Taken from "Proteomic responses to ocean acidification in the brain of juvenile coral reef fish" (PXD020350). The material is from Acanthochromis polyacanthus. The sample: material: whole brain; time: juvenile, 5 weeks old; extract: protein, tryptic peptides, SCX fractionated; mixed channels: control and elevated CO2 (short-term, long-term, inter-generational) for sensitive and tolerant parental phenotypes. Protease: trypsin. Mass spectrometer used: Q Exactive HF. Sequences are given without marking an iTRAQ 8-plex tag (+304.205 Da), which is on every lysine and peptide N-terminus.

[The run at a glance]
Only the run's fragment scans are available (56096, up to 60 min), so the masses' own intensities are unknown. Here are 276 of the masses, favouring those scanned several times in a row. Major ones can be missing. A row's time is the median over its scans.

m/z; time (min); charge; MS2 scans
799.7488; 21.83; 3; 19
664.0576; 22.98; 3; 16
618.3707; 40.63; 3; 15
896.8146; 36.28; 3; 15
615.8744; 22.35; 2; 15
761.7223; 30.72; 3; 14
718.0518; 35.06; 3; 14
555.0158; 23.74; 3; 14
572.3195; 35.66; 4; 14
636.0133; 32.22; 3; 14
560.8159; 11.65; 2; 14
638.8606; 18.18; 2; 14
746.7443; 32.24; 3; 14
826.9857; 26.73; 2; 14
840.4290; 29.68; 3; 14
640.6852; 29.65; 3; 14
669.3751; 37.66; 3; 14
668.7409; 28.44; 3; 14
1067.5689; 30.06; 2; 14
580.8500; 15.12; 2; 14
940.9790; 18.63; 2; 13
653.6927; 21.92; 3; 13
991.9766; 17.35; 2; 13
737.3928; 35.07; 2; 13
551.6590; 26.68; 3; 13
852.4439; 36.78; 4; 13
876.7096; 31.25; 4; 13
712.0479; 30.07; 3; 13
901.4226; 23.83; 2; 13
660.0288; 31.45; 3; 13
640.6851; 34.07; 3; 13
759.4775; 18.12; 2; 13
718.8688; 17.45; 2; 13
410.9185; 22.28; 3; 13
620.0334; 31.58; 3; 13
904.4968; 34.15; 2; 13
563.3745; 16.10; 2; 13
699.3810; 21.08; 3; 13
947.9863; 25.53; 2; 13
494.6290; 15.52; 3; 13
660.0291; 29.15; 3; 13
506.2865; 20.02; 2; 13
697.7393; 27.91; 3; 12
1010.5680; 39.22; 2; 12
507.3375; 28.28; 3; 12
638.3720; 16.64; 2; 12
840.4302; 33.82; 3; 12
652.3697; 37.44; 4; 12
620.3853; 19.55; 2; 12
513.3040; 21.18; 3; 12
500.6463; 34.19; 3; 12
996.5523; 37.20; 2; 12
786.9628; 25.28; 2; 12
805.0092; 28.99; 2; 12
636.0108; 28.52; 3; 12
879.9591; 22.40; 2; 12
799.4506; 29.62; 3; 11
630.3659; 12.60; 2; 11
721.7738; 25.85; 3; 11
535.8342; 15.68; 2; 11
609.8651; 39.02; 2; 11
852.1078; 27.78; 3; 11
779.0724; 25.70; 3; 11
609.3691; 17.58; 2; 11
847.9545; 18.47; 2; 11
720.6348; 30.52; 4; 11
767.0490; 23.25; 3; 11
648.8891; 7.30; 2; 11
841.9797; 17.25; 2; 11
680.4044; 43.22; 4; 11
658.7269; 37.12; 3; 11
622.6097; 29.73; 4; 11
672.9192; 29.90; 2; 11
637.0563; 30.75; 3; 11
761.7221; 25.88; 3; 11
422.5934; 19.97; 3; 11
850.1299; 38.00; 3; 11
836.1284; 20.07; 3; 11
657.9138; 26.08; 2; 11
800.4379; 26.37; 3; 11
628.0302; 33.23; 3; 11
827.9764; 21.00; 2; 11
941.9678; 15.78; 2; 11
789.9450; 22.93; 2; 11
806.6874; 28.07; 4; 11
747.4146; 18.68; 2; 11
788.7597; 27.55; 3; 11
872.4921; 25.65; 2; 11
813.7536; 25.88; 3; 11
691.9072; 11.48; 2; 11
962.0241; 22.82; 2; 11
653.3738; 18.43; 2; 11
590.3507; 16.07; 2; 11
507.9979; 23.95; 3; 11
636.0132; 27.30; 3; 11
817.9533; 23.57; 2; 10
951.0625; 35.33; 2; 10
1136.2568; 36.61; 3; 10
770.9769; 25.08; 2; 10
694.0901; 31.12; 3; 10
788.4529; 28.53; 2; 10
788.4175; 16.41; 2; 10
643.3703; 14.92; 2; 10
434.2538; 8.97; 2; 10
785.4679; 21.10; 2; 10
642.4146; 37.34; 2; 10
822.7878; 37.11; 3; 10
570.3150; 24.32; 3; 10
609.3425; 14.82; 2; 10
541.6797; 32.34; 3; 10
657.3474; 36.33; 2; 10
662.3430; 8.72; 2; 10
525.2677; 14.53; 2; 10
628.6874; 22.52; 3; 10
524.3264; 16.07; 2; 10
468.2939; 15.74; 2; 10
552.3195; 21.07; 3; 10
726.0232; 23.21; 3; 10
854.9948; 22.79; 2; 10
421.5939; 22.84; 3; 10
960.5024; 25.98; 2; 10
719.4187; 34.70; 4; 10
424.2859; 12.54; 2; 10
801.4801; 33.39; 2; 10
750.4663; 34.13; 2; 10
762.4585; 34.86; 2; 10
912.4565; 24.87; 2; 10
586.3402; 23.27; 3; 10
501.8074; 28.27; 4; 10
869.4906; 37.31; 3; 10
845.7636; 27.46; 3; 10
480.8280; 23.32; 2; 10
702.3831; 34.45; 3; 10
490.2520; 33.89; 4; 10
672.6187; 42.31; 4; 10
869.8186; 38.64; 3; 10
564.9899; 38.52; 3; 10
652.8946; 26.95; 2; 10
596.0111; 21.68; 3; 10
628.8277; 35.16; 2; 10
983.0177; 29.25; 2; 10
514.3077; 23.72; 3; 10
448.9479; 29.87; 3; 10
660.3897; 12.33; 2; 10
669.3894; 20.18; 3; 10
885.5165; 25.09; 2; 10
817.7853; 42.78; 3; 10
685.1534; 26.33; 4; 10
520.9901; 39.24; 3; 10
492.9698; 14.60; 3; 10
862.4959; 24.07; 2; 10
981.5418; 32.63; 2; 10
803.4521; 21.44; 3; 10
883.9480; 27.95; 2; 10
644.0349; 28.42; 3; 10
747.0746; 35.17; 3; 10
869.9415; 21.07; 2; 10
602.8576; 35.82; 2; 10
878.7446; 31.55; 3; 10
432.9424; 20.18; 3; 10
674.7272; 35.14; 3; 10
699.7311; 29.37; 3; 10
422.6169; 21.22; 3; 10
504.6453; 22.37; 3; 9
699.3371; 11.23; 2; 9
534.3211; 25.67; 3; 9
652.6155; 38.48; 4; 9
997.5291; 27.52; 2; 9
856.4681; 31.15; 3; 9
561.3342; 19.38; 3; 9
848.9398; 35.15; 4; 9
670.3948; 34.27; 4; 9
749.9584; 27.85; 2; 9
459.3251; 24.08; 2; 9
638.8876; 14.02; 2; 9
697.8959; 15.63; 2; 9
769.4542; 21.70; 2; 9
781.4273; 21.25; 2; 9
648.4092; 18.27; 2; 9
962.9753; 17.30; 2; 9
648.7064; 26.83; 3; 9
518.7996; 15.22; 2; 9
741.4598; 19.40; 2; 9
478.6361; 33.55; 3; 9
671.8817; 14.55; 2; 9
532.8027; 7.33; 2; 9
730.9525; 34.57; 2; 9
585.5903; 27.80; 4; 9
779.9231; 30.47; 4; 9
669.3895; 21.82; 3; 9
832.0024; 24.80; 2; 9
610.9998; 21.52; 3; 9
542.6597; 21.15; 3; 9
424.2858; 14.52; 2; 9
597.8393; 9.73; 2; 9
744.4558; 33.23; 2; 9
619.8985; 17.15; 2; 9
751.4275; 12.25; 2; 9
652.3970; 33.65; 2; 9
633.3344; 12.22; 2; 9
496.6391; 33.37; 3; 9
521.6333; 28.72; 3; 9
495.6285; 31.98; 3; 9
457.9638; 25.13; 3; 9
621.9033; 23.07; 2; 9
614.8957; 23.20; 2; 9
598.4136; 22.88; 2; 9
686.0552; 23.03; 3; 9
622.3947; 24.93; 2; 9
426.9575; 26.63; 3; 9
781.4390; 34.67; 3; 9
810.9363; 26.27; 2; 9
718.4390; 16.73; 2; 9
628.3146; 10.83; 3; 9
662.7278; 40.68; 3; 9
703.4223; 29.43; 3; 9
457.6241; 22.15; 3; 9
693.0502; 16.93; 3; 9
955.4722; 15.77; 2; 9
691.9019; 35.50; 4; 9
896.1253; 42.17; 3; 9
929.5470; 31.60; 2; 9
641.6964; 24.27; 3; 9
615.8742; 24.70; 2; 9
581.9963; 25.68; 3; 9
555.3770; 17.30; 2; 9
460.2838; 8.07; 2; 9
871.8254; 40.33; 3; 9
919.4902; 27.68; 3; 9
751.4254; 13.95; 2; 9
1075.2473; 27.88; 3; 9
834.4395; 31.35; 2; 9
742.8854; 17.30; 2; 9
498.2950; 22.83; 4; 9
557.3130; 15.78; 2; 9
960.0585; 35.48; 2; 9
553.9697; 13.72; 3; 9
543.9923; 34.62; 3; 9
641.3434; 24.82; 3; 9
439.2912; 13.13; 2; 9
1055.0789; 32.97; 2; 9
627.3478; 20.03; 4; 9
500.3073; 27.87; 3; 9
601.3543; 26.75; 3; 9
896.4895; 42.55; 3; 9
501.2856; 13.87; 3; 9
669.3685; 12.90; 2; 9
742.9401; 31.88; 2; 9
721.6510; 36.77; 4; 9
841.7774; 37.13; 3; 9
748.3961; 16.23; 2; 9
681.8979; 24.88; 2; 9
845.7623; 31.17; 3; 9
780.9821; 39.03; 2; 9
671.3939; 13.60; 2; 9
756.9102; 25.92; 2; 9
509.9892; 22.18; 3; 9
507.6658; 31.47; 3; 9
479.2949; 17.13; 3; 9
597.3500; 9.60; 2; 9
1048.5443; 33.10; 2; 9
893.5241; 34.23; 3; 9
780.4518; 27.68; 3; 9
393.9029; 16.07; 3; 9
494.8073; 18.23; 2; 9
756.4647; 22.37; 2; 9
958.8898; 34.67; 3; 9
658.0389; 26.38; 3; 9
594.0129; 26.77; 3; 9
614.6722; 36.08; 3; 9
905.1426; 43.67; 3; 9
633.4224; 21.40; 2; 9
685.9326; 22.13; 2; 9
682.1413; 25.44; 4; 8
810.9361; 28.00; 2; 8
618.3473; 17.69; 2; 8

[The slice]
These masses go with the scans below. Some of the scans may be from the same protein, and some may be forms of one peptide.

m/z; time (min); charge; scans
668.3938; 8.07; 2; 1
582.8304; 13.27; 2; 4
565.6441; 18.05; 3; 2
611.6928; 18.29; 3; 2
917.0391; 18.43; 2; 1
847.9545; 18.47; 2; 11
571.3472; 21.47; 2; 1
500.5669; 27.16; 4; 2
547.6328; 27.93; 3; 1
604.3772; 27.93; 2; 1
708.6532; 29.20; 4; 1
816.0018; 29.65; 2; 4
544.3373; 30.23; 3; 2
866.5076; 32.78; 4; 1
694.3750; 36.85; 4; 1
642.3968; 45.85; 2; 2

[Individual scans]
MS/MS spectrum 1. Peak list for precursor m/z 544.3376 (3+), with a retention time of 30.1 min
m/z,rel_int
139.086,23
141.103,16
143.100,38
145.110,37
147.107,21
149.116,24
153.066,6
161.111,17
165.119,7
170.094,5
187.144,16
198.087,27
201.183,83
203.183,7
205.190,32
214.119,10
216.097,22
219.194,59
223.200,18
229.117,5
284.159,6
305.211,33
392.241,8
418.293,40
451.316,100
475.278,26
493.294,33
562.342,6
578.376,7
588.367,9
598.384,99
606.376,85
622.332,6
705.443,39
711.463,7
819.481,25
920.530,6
Possible sequences:
1. STLVNTLFK (very high)
Source protein: Neuronal-specific septin-3 (A0A3Q1H029)
Assigned peaks: 451.316 = y1, 598.384 = y2, 711.463 = y3, 392.241 = b1, 493.294 = b2, 606.376 = b3, 705.443 = b4, 819.481 = b5, 920.530 = b6, 475.278 = b2-H2O, 588.367 = b3-H2O, 578.376 = a3, 198.087 = internal-NT-H2O, 214.119 = internal-VN, 216.097 = internal-NT, 305.211 = intact tag

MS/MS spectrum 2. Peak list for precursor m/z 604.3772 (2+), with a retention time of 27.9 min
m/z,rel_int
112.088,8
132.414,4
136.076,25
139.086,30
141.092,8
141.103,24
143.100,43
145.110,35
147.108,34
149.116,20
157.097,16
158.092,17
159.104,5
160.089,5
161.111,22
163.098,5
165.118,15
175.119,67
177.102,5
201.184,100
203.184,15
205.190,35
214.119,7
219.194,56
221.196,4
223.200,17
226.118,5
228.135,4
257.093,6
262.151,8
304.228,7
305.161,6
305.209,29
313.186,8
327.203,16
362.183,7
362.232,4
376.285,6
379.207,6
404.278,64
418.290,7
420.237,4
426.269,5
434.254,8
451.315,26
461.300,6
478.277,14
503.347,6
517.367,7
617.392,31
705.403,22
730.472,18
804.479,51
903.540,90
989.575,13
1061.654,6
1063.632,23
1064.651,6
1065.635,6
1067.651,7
Possible sequences:
1. VVNIVGFR (very high)
Source protein: Matrin-3-like (A0A3Q1H114)
Assigned peaks: 175.119 = y1, 379.207 = y3, 478.277 = y4, 705.403 = y6, 804.479 = y7, 404.278 = b1, 503.347 = b2, 617.392 = b3, 730.472 = b4, 158.092 = y1-NH3, 305.161 = y2-NH3, 362.183 = y3-NH3, 376.285 = a1, 327.203 = internal-VNI, 426.269 = internal-VNIV, 112.088 = imm(R-NH3), 305.209 = intact tag

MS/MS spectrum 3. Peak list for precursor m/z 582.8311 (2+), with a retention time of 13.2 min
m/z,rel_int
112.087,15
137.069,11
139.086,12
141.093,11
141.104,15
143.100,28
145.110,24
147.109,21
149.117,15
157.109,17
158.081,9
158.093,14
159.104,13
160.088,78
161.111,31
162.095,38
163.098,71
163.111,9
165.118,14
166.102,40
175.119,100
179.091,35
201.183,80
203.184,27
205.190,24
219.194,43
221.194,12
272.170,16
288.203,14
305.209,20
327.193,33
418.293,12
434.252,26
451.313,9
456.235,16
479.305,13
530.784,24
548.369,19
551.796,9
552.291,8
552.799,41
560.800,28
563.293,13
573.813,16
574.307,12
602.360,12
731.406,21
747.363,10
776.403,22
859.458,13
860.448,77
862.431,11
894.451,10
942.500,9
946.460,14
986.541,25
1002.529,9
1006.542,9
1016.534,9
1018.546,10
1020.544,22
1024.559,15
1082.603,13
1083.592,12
Possible sequences:
1. EEVNITR (high)
2. EEVSQLR (very low)
The evidence is split between these peptides.
Source protein: Neuronal-specific septin-3 (A0A3Q1H029)
Assigned peaks for the first candidate: 175.119 = y1, 602.360 = y5, 731.406 = y6, 434.252 = b1, 563.293 = b2, 776.403 = b4, 157.109 = y1-H2O, 158.093 = y1-NH3, 573.813 = precursor-H2O 2+, 574.307 = precursor-NH3 2+, 112.087 = imm(R-NH3), 305.209 = intact tag

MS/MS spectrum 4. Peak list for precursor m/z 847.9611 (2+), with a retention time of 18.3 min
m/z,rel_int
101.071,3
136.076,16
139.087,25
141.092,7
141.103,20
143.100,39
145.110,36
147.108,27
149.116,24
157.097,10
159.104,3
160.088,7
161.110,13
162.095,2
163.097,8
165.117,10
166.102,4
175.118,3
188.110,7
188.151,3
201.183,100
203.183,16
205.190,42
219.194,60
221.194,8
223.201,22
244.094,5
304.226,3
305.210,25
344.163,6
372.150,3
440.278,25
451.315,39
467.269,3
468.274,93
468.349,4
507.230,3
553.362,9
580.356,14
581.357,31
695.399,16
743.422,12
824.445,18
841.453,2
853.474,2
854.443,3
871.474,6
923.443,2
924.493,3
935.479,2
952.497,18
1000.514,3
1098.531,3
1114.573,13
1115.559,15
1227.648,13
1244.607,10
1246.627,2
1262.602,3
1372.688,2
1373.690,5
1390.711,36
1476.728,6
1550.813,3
Possible sequences:
1. YINEQYEK (very high)
Source protein: Neuronal-specific septin-3 (A0A3Q1H029)
Assigned peaks: 451.315 = y1, 580.356 = y2, 743.422 = y3, 871.474 = y4, 1000.514 = y5, 1114.573 = y6, 1227.648 = y7, 468.274 = b1, 581.357 = b2, 695.399 = b3, 824.445 = b4, 952.497 = b5, 1115.559 = b6, 1244.607 = b7, 853.474 = y4-H2O, 854.443 = y4-NH3, 935.479 = b5-NH3, 1098.531 = b6-NH3, 440.278 = a1, 553.362 = a2, 372.150 = internal-NEQ, 101.071 = imm(Q), 136.076 = imm(Y), 305.210 = intact tag

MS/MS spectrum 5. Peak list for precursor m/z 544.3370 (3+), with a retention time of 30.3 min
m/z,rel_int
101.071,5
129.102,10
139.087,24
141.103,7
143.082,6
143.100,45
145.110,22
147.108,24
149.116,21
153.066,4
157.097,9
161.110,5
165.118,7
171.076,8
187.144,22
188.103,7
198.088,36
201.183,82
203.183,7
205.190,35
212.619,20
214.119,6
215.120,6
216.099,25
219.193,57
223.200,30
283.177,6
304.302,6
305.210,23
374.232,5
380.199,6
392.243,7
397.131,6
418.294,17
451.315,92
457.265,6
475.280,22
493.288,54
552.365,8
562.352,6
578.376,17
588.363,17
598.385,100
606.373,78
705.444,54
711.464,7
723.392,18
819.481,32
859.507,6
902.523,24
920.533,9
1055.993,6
The same precursor as scan 1 and at about the same time. Recurring here: scan 1's b2, b3, b4, b5, b6, y1, y2 and y3.
Possible sequences:
1. STLVNTLFK (very high)
Source protein: Neuronal-specific septin-3 (A0A3Q1H029)
Assigned peaks: 451.315 = y1, 598.385 = y2, 711.464 = y3, 392.243 = b1, 493.288 = b2, 606.373 = b3, 705.444 = b4, 819.481 = b5, 920.533 = b6, 475.280 = b2-H2O, 588.363 = b3-H2O, 902.523 = b6-H2O, 578.376 = a3, 188.103 = internal-NT-CO, 198.088 = internal-NT-H2O, 214.119 = internal-VN, 216.099 = internal-NT, 305.210 = intact tag

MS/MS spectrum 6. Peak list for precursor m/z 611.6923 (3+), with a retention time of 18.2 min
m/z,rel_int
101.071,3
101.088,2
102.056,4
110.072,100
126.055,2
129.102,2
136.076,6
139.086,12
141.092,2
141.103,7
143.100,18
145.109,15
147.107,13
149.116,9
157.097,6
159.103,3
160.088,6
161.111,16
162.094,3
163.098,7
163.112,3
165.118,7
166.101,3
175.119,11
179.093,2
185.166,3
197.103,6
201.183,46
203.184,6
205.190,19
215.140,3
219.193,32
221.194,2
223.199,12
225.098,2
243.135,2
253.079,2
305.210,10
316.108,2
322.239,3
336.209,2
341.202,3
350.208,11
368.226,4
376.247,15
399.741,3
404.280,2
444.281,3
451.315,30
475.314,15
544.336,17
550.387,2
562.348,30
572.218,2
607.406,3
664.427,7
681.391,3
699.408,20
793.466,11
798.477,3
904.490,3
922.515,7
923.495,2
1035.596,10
Possible sequences:
1. AVSHVIEEGGVK (very high)
Source protein: Neuronal-specific septin-3 (A0A3Q1H029)
Assigned peaks: 451.315 = y1, 550.387 = y2, 607.406 = y3, 664.427 = y4, 793.466 = y5, 922.515 = y6, 1035.596 = y7, 376.247 = b1, 475.314 = b2, 562.348 = b3, 699.408 = b4, 350.208 = b4 2+, 798.477 = b5, 399.741 = b5 2+, 904.490 = y6-H2O, 544.336 = b3-H2O, 681.391 = b4-H2O, 341.202 = b4-H2O 2+, 129.102 = internal-GV-CO, 157.097 = internal-GV, 197.103 = internal-SH-CO, 215.140 = internal-IE-CO, 225.098 = internal-SH, 243.135 = internal-IE, 102.056 = imm(E), 110.072 = imm(H), 305.210 = intact tag

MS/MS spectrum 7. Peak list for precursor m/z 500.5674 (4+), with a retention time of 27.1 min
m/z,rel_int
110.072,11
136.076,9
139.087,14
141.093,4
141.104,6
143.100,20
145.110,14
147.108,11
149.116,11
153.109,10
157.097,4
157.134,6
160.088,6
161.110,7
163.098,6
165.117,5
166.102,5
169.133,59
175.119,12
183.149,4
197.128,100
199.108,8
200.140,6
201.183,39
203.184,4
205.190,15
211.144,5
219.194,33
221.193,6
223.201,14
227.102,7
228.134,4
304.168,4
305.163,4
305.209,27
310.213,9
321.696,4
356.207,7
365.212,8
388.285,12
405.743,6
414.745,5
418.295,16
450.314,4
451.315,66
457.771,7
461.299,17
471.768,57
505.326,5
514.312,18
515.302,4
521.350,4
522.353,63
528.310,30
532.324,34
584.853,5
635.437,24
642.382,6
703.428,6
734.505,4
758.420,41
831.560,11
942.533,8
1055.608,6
Possible sequences:
1. LSHSVNIIPVIAK (very high)
Source protein: Neuronal-specific septin-3 (A0A3Q1H029)
Assigned peaks: 451.315 = y1, 522.353 = y2, 635.437 = y3, 734.505 = y4, 831.560 = y5, 418.295 = b1, 505.326 = b2, 642.382 = b3, 321.696 = b3 2+, 365.212 = b4 2+, 414.745 = b5 2+, 942.533 = b6, 471.768 = b6 2+, 1055.608 = b7, 528.310 = b7 2+, 584.853 = b8 2+, 356.207 = b4-H2O 2+, 405.743 = b5-H2O 2+, 310.213 = internal-IPV, 110.072 = imm(H), 305.209 = intact tag

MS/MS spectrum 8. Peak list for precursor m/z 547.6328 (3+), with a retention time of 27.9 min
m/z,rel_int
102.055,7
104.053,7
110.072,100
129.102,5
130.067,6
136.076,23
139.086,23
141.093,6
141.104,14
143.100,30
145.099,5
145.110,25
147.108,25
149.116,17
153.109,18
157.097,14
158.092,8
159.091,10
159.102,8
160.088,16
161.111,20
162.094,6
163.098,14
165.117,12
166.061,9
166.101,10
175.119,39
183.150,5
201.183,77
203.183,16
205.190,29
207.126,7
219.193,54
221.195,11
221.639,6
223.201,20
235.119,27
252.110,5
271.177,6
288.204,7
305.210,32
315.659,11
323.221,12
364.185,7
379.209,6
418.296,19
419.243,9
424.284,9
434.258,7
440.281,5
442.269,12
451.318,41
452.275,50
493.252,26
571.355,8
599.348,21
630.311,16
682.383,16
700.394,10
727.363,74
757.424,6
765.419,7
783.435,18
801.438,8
Possible sequences:
1. FFTTIPHNFGR (very high)
Source protein: Poly [ADP-ribose] polymerase (A0A3Q1EKH4)
Assigned peaks: 175.119 = y1, 379.209 = y3, 493.252 = y4, 630.311 = y5, 315.659 = y5 2+, 727.363 = y6, 364.185 = y6 2+, 599.348 = b2, 700.394 = b3, 801.438 = b4, 158.092 = y1-NH3, 682.383 = b3-H2O, 783.435 = b4-H2O, 424.284 = a1, 571.355 = a2, 110.072 = imm(H)

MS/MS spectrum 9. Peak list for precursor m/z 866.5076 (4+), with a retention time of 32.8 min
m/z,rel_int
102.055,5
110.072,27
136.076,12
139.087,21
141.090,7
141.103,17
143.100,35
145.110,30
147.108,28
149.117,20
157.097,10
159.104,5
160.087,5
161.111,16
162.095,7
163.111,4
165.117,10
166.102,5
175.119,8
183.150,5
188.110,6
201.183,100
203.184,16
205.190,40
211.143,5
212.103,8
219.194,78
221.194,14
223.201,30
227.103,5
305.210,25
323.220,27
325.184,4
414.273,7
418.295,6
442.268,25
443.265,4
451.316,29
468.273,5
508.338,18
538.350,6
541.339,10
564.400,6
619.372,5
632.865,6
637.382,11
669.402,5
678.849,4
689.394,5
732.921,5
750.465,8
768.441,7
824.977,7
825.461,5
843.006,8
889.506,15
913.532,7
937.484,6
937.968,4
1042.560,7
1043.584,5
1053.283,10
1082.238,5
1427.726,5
Possible sequences: unassigned

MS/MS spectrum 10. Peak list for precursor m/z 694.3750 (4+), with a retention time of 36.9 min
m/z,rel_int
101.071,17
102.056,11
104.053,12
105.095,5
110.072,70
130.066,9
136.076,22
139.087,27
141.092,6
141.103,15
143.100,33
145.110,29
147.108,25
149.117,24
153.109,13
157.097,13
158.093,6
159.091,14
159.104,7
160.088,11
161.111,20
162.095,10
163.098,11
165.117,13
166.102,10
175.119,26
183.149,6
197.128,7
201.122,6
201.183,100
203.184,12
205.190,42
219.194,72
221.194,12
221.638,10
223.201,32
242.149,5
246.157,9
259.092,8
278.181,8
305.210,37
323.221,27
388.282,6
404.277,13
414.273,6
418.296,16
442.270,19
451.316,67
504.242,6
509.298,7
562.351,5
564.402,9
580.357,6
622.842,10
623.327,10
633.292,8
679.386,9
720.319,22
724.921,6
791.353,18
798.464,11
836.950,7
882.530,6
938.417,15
Possible sequences:
1. HLVLDLRPEAFLQFASEEEAR (very high)
Source protein: Matrin-3-like (A0A3Q1H114)
Assigned peaks: 175.119 = y1, 246.157 = y2, 504.242 = y4, 633.292 = y5, 720.319 = y6, 791.353 = y7, 938.417 = y8, 442.270 = b1, 221.638 = b1 2+, 278.181 = b2 2+, 882.530 = b5, 724.921 = b10 2+, 798.464 = b11 2+, 158.093 = y1-NH3, 414.273 = a1, 101.071 = imm(Q), 102.056 = imm(E), 110.072 = imm(H), 305.210 = intact tag

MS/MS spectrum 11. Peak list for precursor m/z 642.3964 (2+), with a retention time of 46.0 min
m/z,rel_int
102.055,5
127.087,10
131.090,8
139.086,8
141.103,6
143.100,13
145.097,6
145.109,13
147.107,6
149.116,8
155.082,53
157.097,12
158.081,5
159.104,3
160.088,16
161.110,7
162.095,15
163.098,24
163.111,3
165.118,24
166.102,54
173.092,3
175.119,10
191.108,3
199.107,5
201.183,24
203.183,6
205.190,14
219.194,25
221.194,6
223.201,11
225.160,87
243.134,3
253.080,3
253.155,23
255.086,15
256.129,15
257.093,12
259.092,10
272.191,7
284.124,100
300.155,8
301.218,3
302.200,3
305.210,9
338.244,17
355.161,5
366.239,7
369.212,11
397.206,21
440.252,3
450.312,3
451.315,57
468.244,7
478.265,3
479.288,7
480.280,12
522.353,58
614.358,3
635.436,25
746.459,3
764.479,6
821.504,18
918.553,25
Possible sequences:
1. SAGELAK (moderate)
Source protein: SEFIR domain-containing protein (A0A3Q1EZ08), if the peptide is right
Assigned peaks: 451.315 = y1, 522.353 = y2, 635.436 = y3, 764.479 = y4, 821.504 = y5, 102.055 = imm(E), 305.210 = intact tag

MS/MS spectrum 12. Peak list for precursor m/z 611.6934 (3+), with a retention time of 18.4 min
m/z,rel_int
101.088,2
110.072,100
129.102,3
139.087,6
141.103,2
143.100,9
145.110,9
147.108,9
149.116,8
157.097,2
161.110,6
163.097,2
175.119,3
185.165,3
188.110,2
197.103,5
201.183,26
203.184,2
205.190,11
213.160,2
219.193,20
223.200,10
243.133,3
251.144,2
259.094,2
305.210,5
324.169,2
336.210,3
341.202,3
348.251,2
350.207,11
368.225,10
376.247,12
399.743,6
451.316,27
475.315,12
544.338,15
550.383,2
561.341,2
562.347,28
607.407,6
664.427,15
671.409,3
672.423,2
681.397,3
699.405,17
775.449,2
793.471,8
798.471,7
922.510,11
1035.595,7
The same precursor as scan 6 and at about the same time. Shared peaks include scan 6's b5 2+, y1, y2, y3, y4, y5, y6 and y7.
Possible sequences:
1. AVSHVIEEGGVK (very high)
Source protein: Neuronal-specific septin-3 (A0A3Q1H029)
Assigned peaks: 451.316 = y1, 550.383 = y2, 607.407 = y3, 664.427 = y4, 793.471 = y5, 922.510 = y6, 1035.595 = y7, 376.247 = b1, 475.315 = b2, 562.347 = b3, 699.405 = b4, 350.207 = b4 2+, 798.471 = b5, 399.743 = b5 2+, 775.449 = y5-H2O, 544.338 = b3-H2O, 681.397 = b4-H2O, 341.202 = b4-H2O 2+, 348.251 = a1, 671.409 = a4, 129.102 = internal-GV-CO, 157.097 = internal-GV, 185.165 = internal-VI-CO, 213.160 = internal-VI, 243.133 = internal-IE, 259.094 = internal-EE, 110.072 = imm(H), 305.210 = intact tag

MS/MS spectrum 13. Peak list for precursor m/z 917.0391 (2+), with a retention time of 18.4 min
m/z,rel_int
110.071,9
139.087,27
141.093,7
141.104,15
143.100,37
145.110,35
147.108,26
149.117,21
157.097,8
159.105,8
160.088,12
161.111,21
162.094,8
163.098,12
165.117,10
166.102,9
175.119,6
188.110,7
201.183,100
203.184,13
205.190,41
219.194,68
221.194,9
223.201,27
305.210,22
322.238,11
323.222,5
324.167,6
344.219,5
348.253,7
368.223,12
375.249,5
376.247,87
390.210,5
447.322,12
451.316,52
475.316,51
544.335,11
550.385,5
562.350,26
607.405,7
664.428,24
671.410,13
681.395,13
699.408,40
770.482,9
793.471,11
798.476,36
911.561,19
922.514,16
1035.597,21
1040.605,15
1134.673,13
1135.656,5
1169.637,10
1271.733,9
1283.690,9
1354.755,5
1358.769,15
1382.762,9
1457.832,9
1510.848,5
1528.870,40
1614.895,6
Same neutral mass as scan 12, at another charge and at about the same time. Recurring here: scan 12's b5, y1, y2, y3, y4, y5, y6 and y7.
Possible sequences:
1. AVSHVIEEGGVK (very high)
Source protein: Neuronal-specific septin-3 (A0A3Q1H029)
Assigned peaks: 451.316 = y1, 550.385 = y2, 607.405 = y3, 664.428 = y4, 793.471 = y5, 922.514 = y6, 1035.597 = y7, 1134.673 = y8, 1271.733 = y9, 1358.769 = y10, 1457.832 = y11, 376.247 = b1, 475.316 = b2, 562.350 = b3, 699.408 = b4, 798.476 = b5, 911.561 = b6, 1040.605 = b7, 1169.637 = b8, 1283.690 = b10, 1382.762 = b11, 544.335 = b3-H2O, 681.395 = b4-H2O, 348.253 = a1, 447.322 = a2, 671.410 = a4, 770.482 = a5, 1354.755 = a11, 157.097 = internal-GV, 324.167 = internal-VSH, 110.071 = imm(H), 305.210 = intact tag

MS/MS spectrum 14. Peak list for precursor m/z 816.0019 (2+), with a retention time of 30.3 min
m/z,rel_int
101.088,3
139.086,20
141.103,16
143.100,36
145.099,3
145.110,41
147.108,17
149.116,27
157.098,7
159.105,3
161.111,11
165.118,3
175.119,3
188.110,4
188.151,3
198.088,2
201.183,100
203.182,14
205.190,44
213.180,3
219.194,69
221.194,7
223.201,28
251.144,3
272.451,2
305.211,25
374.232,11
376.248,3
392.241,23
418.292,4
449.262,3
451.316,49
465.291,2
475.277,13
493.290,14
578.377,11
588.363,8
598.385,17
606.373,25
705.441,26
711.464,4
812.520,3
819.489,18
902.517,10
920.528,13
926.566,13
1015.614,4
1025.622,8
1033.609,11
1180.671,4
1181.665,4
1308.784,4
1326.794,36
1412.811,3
The same neutral mass as scan 5, at another charge and at about the same time. Recurring here: that scan's b2, b3, b4, b5, b6, y1, y2 and y3.
Possible sequences:
1. STLVNTLFK (very high)
Source protein: Neuronal-specific septin-3 (A0A3Q1H029)
Assigned peaks: 451.316 = y1, 598.385 = y2, 711.464 = y3, 812.520 = y4, 926.566 = y5, 1025.622 = y6, 392.241 = b1, 493.290 = b2, 606.373 = b3, 705.441 = b4, 819.489 = b5, 920.528 = b6, 1033.609 = b7, 1180.671 = b8, 475.277 = b2-H2O, 588.363 = b3-H2O, 902.517 = b6-H2O, 1015.614 = b7-H2O, 465.291 = a2, 578.377 = a3, 305.211 = intact tag, 1181.665 = b8 isotope

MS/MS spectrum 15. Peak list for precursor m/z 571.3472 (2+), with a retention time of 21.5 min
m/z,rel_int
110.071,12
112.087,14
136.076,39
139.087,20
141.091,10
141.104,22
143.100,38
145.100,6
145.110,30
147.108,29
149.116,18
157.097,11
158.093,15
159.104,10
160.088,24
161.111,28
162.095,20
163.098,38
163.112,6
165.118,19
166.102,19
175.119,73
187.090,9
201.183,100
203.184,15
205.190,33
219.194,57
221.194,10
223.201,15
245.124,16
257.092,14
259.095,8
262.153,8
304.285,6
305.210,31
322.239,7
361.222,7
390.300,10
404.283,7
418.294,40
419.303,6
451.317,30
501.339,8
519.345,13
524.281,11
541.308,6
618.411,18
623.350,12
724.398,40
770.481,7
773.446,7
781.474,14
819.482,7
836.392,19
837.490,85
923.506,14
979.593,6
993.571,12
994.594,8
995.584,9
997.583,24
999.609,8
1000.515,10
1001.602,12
Possible sequences:
1. LTVYVSR (very high)
Source protein: Matrin-3-like (A0A3Q1H114)
Assigned peaks: 175.119 = y1, 262.153 = y2, 361.222 = y3, 524.281 = y4, 623.350 = y5, 724.398 = y6, 418.294 = b1, 519.345 = b2, 618.411 = b3, 781.474 = b4, 158.093 = y1-NH3, 245.124 = y2-NH3, 501.339 = b2-H2O, 390.300 = a1, 112.087 = imm(R-NH3), 136.076 = imm(Y), 305.210 = intact tag

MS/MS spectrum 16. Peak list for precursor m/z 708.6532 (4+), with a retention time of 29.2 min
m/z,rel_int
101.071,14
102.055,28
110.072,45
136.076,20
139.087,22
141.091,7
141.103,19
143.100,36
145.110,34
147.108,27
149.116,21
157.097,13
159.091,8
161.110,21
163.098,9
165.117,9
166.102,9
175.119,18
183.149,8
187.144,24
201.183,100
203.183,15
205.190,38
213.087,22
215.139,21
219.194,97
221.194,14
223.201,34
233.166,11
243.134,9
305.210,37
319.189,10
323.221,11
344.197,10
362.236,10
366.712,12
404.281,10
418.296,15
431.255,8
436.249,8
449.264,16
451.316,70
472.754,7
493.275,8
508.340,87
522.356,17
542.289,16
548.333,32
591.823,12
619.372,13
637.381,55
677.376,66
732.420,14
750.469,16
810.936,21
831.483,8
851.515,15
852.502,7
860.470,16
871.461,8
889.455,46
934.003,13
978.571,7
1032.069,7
Possible sequences:
1. GSVEPDPSKDVFITLEGK as its M+1 isotope (very high)
Source protein: Poly [ADP-ribose] polymerase (A0A3Q1EKH4)
Assigned peaks: 451.316 = y1, 508.340 = y2, 637.381 = y3, 319.189 = y3 2+, 750.469 = y4, 851.515 = y5, 362.236 = b1, 449.264 = b2, 548.333 = b3, 677.376 = b4, 889.455 = b6, 810.936 = b10 2+, 860.470 = b11 2+, 934.003 = b12 2+, 619.372 = y3-H2O, 431.255 = b2-H2O, 1032.069 = b14-H2O 2+, 732.420 = internal-DPSK, 831.483 = internal-PSKDV, 102.055 = imm(E), 305.210 = intact tag

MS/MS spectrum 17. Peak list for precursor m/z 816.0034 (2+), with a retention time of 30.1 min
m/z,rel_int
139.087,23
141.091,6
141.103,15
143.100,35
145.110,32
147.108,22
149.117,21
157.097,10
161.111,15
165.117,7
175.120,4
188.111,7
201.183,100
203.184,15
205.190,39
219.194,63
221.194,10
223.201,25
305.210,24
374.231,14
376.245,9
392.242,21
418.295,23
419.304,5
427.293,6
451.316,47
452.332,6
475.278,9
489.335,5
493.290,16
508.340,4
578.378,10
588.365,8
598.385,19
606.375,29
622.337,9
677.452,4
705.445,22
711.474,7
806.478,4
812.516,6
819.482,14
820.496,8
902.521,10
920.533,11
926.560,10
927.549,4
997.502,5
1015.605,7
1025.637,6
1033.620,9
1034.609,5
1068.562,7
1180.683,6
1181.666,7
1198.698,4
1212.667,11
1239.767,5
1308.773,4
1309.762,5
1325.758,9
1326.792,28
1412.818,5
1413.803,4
Same neutral mass as scan 1, in a different charge state and at about the same time. Shared peaks include scan 1's b2, b3, b4, b5, b6, y1, y2 and y3.
Possible sequences:
1. STLVNTLFK (very high)
Source protein: Neuronal-specific septin-3 (A0A3Q1H029)
Assigned peaks: 451.316 = y1, 598.385 = y2, 711.474 = y3, 812.516 = y4, 926.560 = y5, 1025.637 = y6, 1239.767 = y8, 392.242 = b1, 493.290 = b2, 606.375 = b3, 705.445 = b4, 819.482 = b5, 920.533 = b6, 1033.620 = b7, 1180.683 = b8, 475.278 = b2-H2O, 588.365 = b3-H2O, 902.521 = b6-H2O, 1015.605 = b7-H2O, 578.378 = a3, 677.452 = a4, 305.210 = intact tag

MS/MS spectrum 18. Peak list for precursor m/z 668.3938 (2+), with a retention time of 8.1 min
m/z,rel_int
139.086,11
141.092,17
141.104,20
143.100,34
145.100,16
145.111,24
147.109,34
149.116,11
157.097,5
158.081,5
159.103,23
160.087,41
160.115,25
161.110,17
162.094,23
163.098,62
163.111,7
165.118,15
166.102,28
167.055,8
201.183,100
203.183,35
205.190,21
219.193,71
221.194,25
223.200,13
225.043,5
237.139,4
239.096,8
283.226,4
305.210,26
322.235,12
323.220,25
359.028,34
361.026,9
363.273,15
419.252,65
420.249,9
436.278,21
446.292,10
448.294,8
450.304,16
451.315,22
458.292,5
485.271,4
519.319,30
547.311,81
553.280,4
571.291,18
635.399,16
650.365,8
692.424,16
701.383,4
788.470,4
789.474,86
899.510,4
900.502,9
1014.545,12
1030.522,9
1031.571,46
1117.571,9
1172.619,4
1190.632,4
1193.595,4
Possible sequences:
1. NQPGPSK (very high)
Source protein: Matrin-3-like (A0A3Q1H114)
Assigned peaks: 451.315 = y1, 635.399 = y3, 692.424 = y4, 789.474 = y5, 419.252 = b1, 547.311 = b2, 701.383 = b4, 900.502 = y6-NH3, 519.319 = a2, 305.210 = intact tag

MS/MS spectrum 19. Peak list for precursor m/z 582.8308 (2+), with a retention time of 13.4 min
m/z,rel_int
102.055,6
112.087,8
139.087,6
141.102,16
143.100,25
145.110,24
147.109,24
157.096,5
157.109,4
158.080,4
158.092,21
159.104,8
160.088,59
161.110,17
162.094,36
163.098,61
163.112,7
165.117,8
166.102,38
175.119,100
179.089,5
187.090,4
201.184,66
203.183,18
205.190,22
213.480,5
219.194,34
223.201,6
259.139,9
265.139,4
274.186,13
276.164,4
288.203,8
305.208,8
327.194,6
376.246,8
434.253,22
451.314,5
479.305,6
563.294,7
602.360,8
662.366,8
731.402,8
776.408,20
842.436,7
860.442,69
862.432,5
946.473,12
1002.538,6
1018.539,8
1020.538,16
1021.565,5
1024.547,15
Same precursor as scan 3 and at about the same time. Recurring here: that scan's b1, b2, b4, y1, y5 and y6.
Possible sequences:
1. EEVNITR (very high)
Source protein: Neuronal-specific septin-3 (A0A3Q1H029)
Assigned peaks: 175.119 = y1, 276.164 = y2, 602.360 = y5, 731.402 = y6, 434.253 = b1, 563.294 = b2, 662.366 = b3, 776.408 = b4, 157.109 = y1-H2O, 158.092 = y1-NH3, 259.139 = y2-NH3, 102.055 = imm(E), 112.087 = imm(R-NH3)

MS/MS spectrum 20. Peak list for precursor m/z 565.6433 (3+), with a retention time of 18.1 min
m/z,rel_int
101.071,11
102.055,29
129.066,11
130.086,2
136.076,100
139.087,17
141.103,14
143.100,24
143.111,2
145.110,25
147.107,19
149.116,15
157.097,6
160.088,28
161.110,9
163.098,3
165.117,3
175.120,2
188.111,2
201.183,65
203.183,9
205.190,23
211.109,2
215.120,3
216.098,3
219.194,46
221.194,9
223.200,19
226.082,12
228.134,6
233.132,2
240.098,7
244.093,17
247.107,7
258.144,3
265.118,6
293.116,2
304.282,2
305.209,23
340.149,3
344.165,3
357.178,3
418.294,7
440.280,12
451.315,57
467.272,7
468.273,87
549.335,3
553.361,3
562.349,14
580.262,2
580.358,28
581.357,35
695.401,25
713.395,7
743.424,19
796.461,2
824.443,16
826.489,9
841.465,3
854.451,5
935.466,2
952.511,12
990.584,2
Same neutral mass as scan 4, at another charge and at about the same time. Shared peaks include that scan's b1, b2, b3, b4, y1, y2 and y3.
Possible sequences:
1. YINEQYEK (very high)
Source protein: Neuronal-specific septin-3 (A0A3Q1H029)
Assigned peaks: 451.315 = y1, 580.358 = y2, 743.424 = y3, 468.273 = b1, 581.357 = b2, 695.401 = b3, 824.443 = b4, 562.349 = y2-H2O, 854.451 = y4-NH3, 935.466 = b5-NH3, 440.280 = a1, 553.361 = a2, 216.098 = internal-NE-CO, 226.082 = internal-NE-H2O, 228.134 = internal-IN, 244.093 = internal-NE, 357.178 = internal-INE, 101.071 = imm(Q), 102.055 = imm(E), 136.076 = imm(Y), 305.209 = intact tag

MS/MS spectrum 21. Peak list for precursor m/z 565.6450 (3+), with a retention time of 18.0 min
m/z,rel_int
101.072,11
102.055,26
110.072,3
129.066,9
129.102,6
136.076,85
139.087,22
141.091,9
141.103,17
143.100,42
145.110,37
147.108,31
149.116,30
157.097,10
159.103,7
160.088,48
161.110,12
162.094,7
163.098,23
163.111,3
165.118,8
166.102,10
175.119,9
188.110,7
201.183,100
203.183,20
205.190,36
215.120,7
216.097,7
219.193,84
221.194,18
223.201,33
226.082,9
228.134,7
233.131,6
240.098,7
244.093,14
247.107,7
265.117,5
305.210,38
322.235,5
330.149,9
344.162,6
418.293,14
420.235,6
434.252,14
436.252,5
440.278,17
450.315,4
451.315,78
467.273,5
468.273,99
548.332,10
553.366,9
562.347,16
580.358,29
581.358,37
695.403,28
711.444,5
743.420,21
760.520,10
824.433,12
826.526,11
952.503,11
The same precursor as scan 20 and at about the same time. Recurring here: scan 20's b1, b2, b3, b4, y1, y2 and y3.
Possible sequences:
1. YINEQYEK (very high)
Source protein: Neuronal-specific septin-3 (A0A3Q1H029)
Assigned peaks: 451.315 = y1, 580.358 = y2, 743.420 = y3, 468.273 = b1, 581.358 = b2, 695.403 = b3, 824.433 = b4, 952.503 = b5, 562.347 = y2-H2O, 440.278 = a1, 553.366 = a2, 101.072 = imm(Q), 102.055 = imm(E), 136.076 = imm(Y), 305.210 = intact tag

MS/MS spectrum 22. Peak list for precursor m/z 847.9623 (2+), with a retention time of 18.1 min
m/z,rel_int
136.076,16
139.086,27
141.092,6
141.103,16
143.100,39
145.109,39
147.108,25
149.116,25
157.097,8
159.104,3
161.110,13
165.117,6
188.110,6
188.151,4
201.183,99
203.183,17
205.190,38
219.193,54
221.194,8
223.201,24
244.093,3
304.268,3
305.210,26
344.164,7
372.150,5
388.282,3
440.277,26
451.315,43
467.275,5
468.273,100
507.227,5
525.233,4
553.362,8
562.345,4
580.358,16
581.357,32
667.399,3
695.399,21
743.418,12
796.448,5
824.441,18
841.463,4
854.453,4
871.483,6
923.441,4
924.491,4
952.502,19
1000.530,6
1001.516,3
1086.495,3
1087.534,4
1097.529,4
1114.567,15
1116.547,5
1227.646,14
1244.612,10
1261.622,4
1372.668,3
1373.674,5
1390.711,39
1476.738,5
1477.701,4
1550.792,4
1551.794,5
The same neutral mass as scan 20, at another charge and at about the same time. Recurring here: that scan's b1, b2, b3, b4, y1, y2 and y3.
Possible sequences:
1. YINEQYEK (very high)
Source protein: Neuronal-specific septin-3 (A0A3Q1H029)
Assigned peaks: 451.315 = y1, 580.358 = y2, 743.418 = y3, 871.483 = y4, 1000.530 = y5, 1114.567 = y6, 1227.646 = y7, 468.273 = b1, 581.357 = b2, 695.399 = b3, 824.441 = b4, 952.502 = b5, 1244.612 = b7, 562.345 = y2-H2O, 854.453 = y4-NH3, 1097.529 = y6-NH3, 440.277 = a1, 553.362 = a2, 667.399 = a3, 796.448 = a4, 372.150 = internal-NEQ, 136.076 = imm(Y), 305.210 = intact tag

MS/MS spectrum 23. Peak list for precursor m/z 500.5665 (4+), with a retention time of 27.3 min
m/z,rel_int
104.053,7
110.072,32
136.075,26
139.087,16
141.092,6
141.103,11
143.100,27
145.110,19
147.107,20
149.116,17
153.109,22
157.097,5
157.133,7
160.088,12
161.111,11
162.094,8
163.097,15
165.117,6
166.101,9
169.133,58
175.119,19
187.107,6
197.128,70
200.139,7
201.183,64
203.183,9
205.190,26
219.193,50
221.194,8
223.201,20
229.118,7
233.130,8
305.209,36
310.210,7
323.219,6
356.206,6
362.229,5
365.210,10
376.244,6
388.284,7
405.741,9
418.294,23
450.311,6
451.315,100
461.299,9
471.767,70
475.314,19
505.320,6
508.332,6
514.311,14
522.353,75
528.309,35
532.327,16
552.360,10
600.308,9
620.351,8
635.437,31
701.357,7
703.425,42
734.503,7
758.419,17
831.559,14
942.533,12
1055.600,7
Same precursor as scan 7 and at about the same time. Recurring here: scan 7's b6 2+, b7, b7 2+, y1, y2, y3, y4 and y5.
Possible sequences:
1. LSHSVNIIPVIAK (very high)
Source protein: Neuronal-specific septin-3 (A0A3Q1H029)
Assigned peaks: 451.315 = y1, 522.353 = y2, 635.437 = y3, 734.503 = y4, 831.559 = y5, 418.294 = b1, 505.320 = b2, 365.210 = b4 2+, 942.533 = b6, 471.767 = b6 2+, 1055.600 = b7, 528.309 = b7 2+, 356.206 = b4-H2O 2+, 405.741 = b5-H2O 2+, 310.210 = internal-IPV, 110.072 = imm(H), 305.209 = intact tag

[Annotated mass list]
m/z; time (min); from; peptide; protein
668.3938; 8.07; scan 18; NQPGPSK; Matrin-3-like (A0A3Q1H114)
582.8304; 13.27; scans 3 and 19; EEVNITR; Neuronal-specific septin-3 (A0A3Q1H029)
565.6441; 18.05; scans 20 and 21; YINEQYEK; Neuronal-specific septin-3 (A0A3Q1H029)
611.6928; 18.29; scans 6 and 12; AVSHVIEEGGVK; Neuronal-specific septin-3 (A0A3Q1H029)
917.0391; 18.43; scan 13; AVSHVIEEGGVK; Neuronal-specific septin-3 (A0A3Q1H029)
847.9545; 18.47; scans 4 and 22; YINEQYEK; Neuronal-specific septin-3 (A0A3Q1H029)
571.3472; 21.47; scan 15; LTVYVSR; Matrin-3-like (A0A3Q1H114)
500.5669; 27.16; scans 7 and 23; LSHSVNIIPVIAK; Neuronal-specific septin-3 (A0A3Q1H029)
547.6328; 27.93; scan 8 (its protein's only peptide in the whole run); FFTTIPHNFGR; Poly [ADP-ribose] polymerase (A0A3Q1EKH4) (rests on one peptide)
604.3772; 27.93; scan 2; VVNIVGFR; Matrin-3-like (A0A3Q1H114)
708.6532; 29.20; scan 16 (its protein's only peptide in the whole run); GSVEPDPSKDVFITLEGK as its M+1 isotope; Poly [ADP-ribose] polymerase (A0A3Q1EKH4) (rests on one peptide)
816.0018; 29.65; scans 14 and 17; STLVNTLFK; Neuronal-specific septin-3 (A0A3Q1H029)
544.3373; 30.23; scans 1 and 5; STLVNTLFK; Neuronal-specific septin-3 (A0A3Q1H029)
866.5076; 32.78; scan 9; not assigned; -
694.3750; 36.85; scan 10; HLVLDLRPEAFLQFASEEEAR; Matrin-3-like (A0A3Q1H114)
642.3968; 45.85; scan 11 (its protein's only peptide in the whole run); SAGELAK (uncertain); SEFIR domain-containing protein (A0A3Q1EZ08), if the peptide is right (rests on one peptide)

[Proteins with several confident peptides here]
- Scans 1, 3, 4, 5, 6, 7, 12, 13, 14, 17, 19, 20, 21, 22 and 23: 5 peptides of Neuronal-specific septin-3 (A0A3Q1H029). These scans cover residues 141-149, 173-184, 211-218, 222-228 and 262-274 of its 413 residues.
- Scans 2, 10, 15 and 18: 4 peptides of Matrin-3-like (A0A3Q1H114). These scans cover residues 336-342, 749-756, 778-798 and 902-908 of its 1129 residues.
- Scans 8 and 16: 2 peptides of Poly [ADP-ribose] polymerase (A0A3Q1EKH4). These scans cover residues 257-267 and 471-488 of its 532 residues.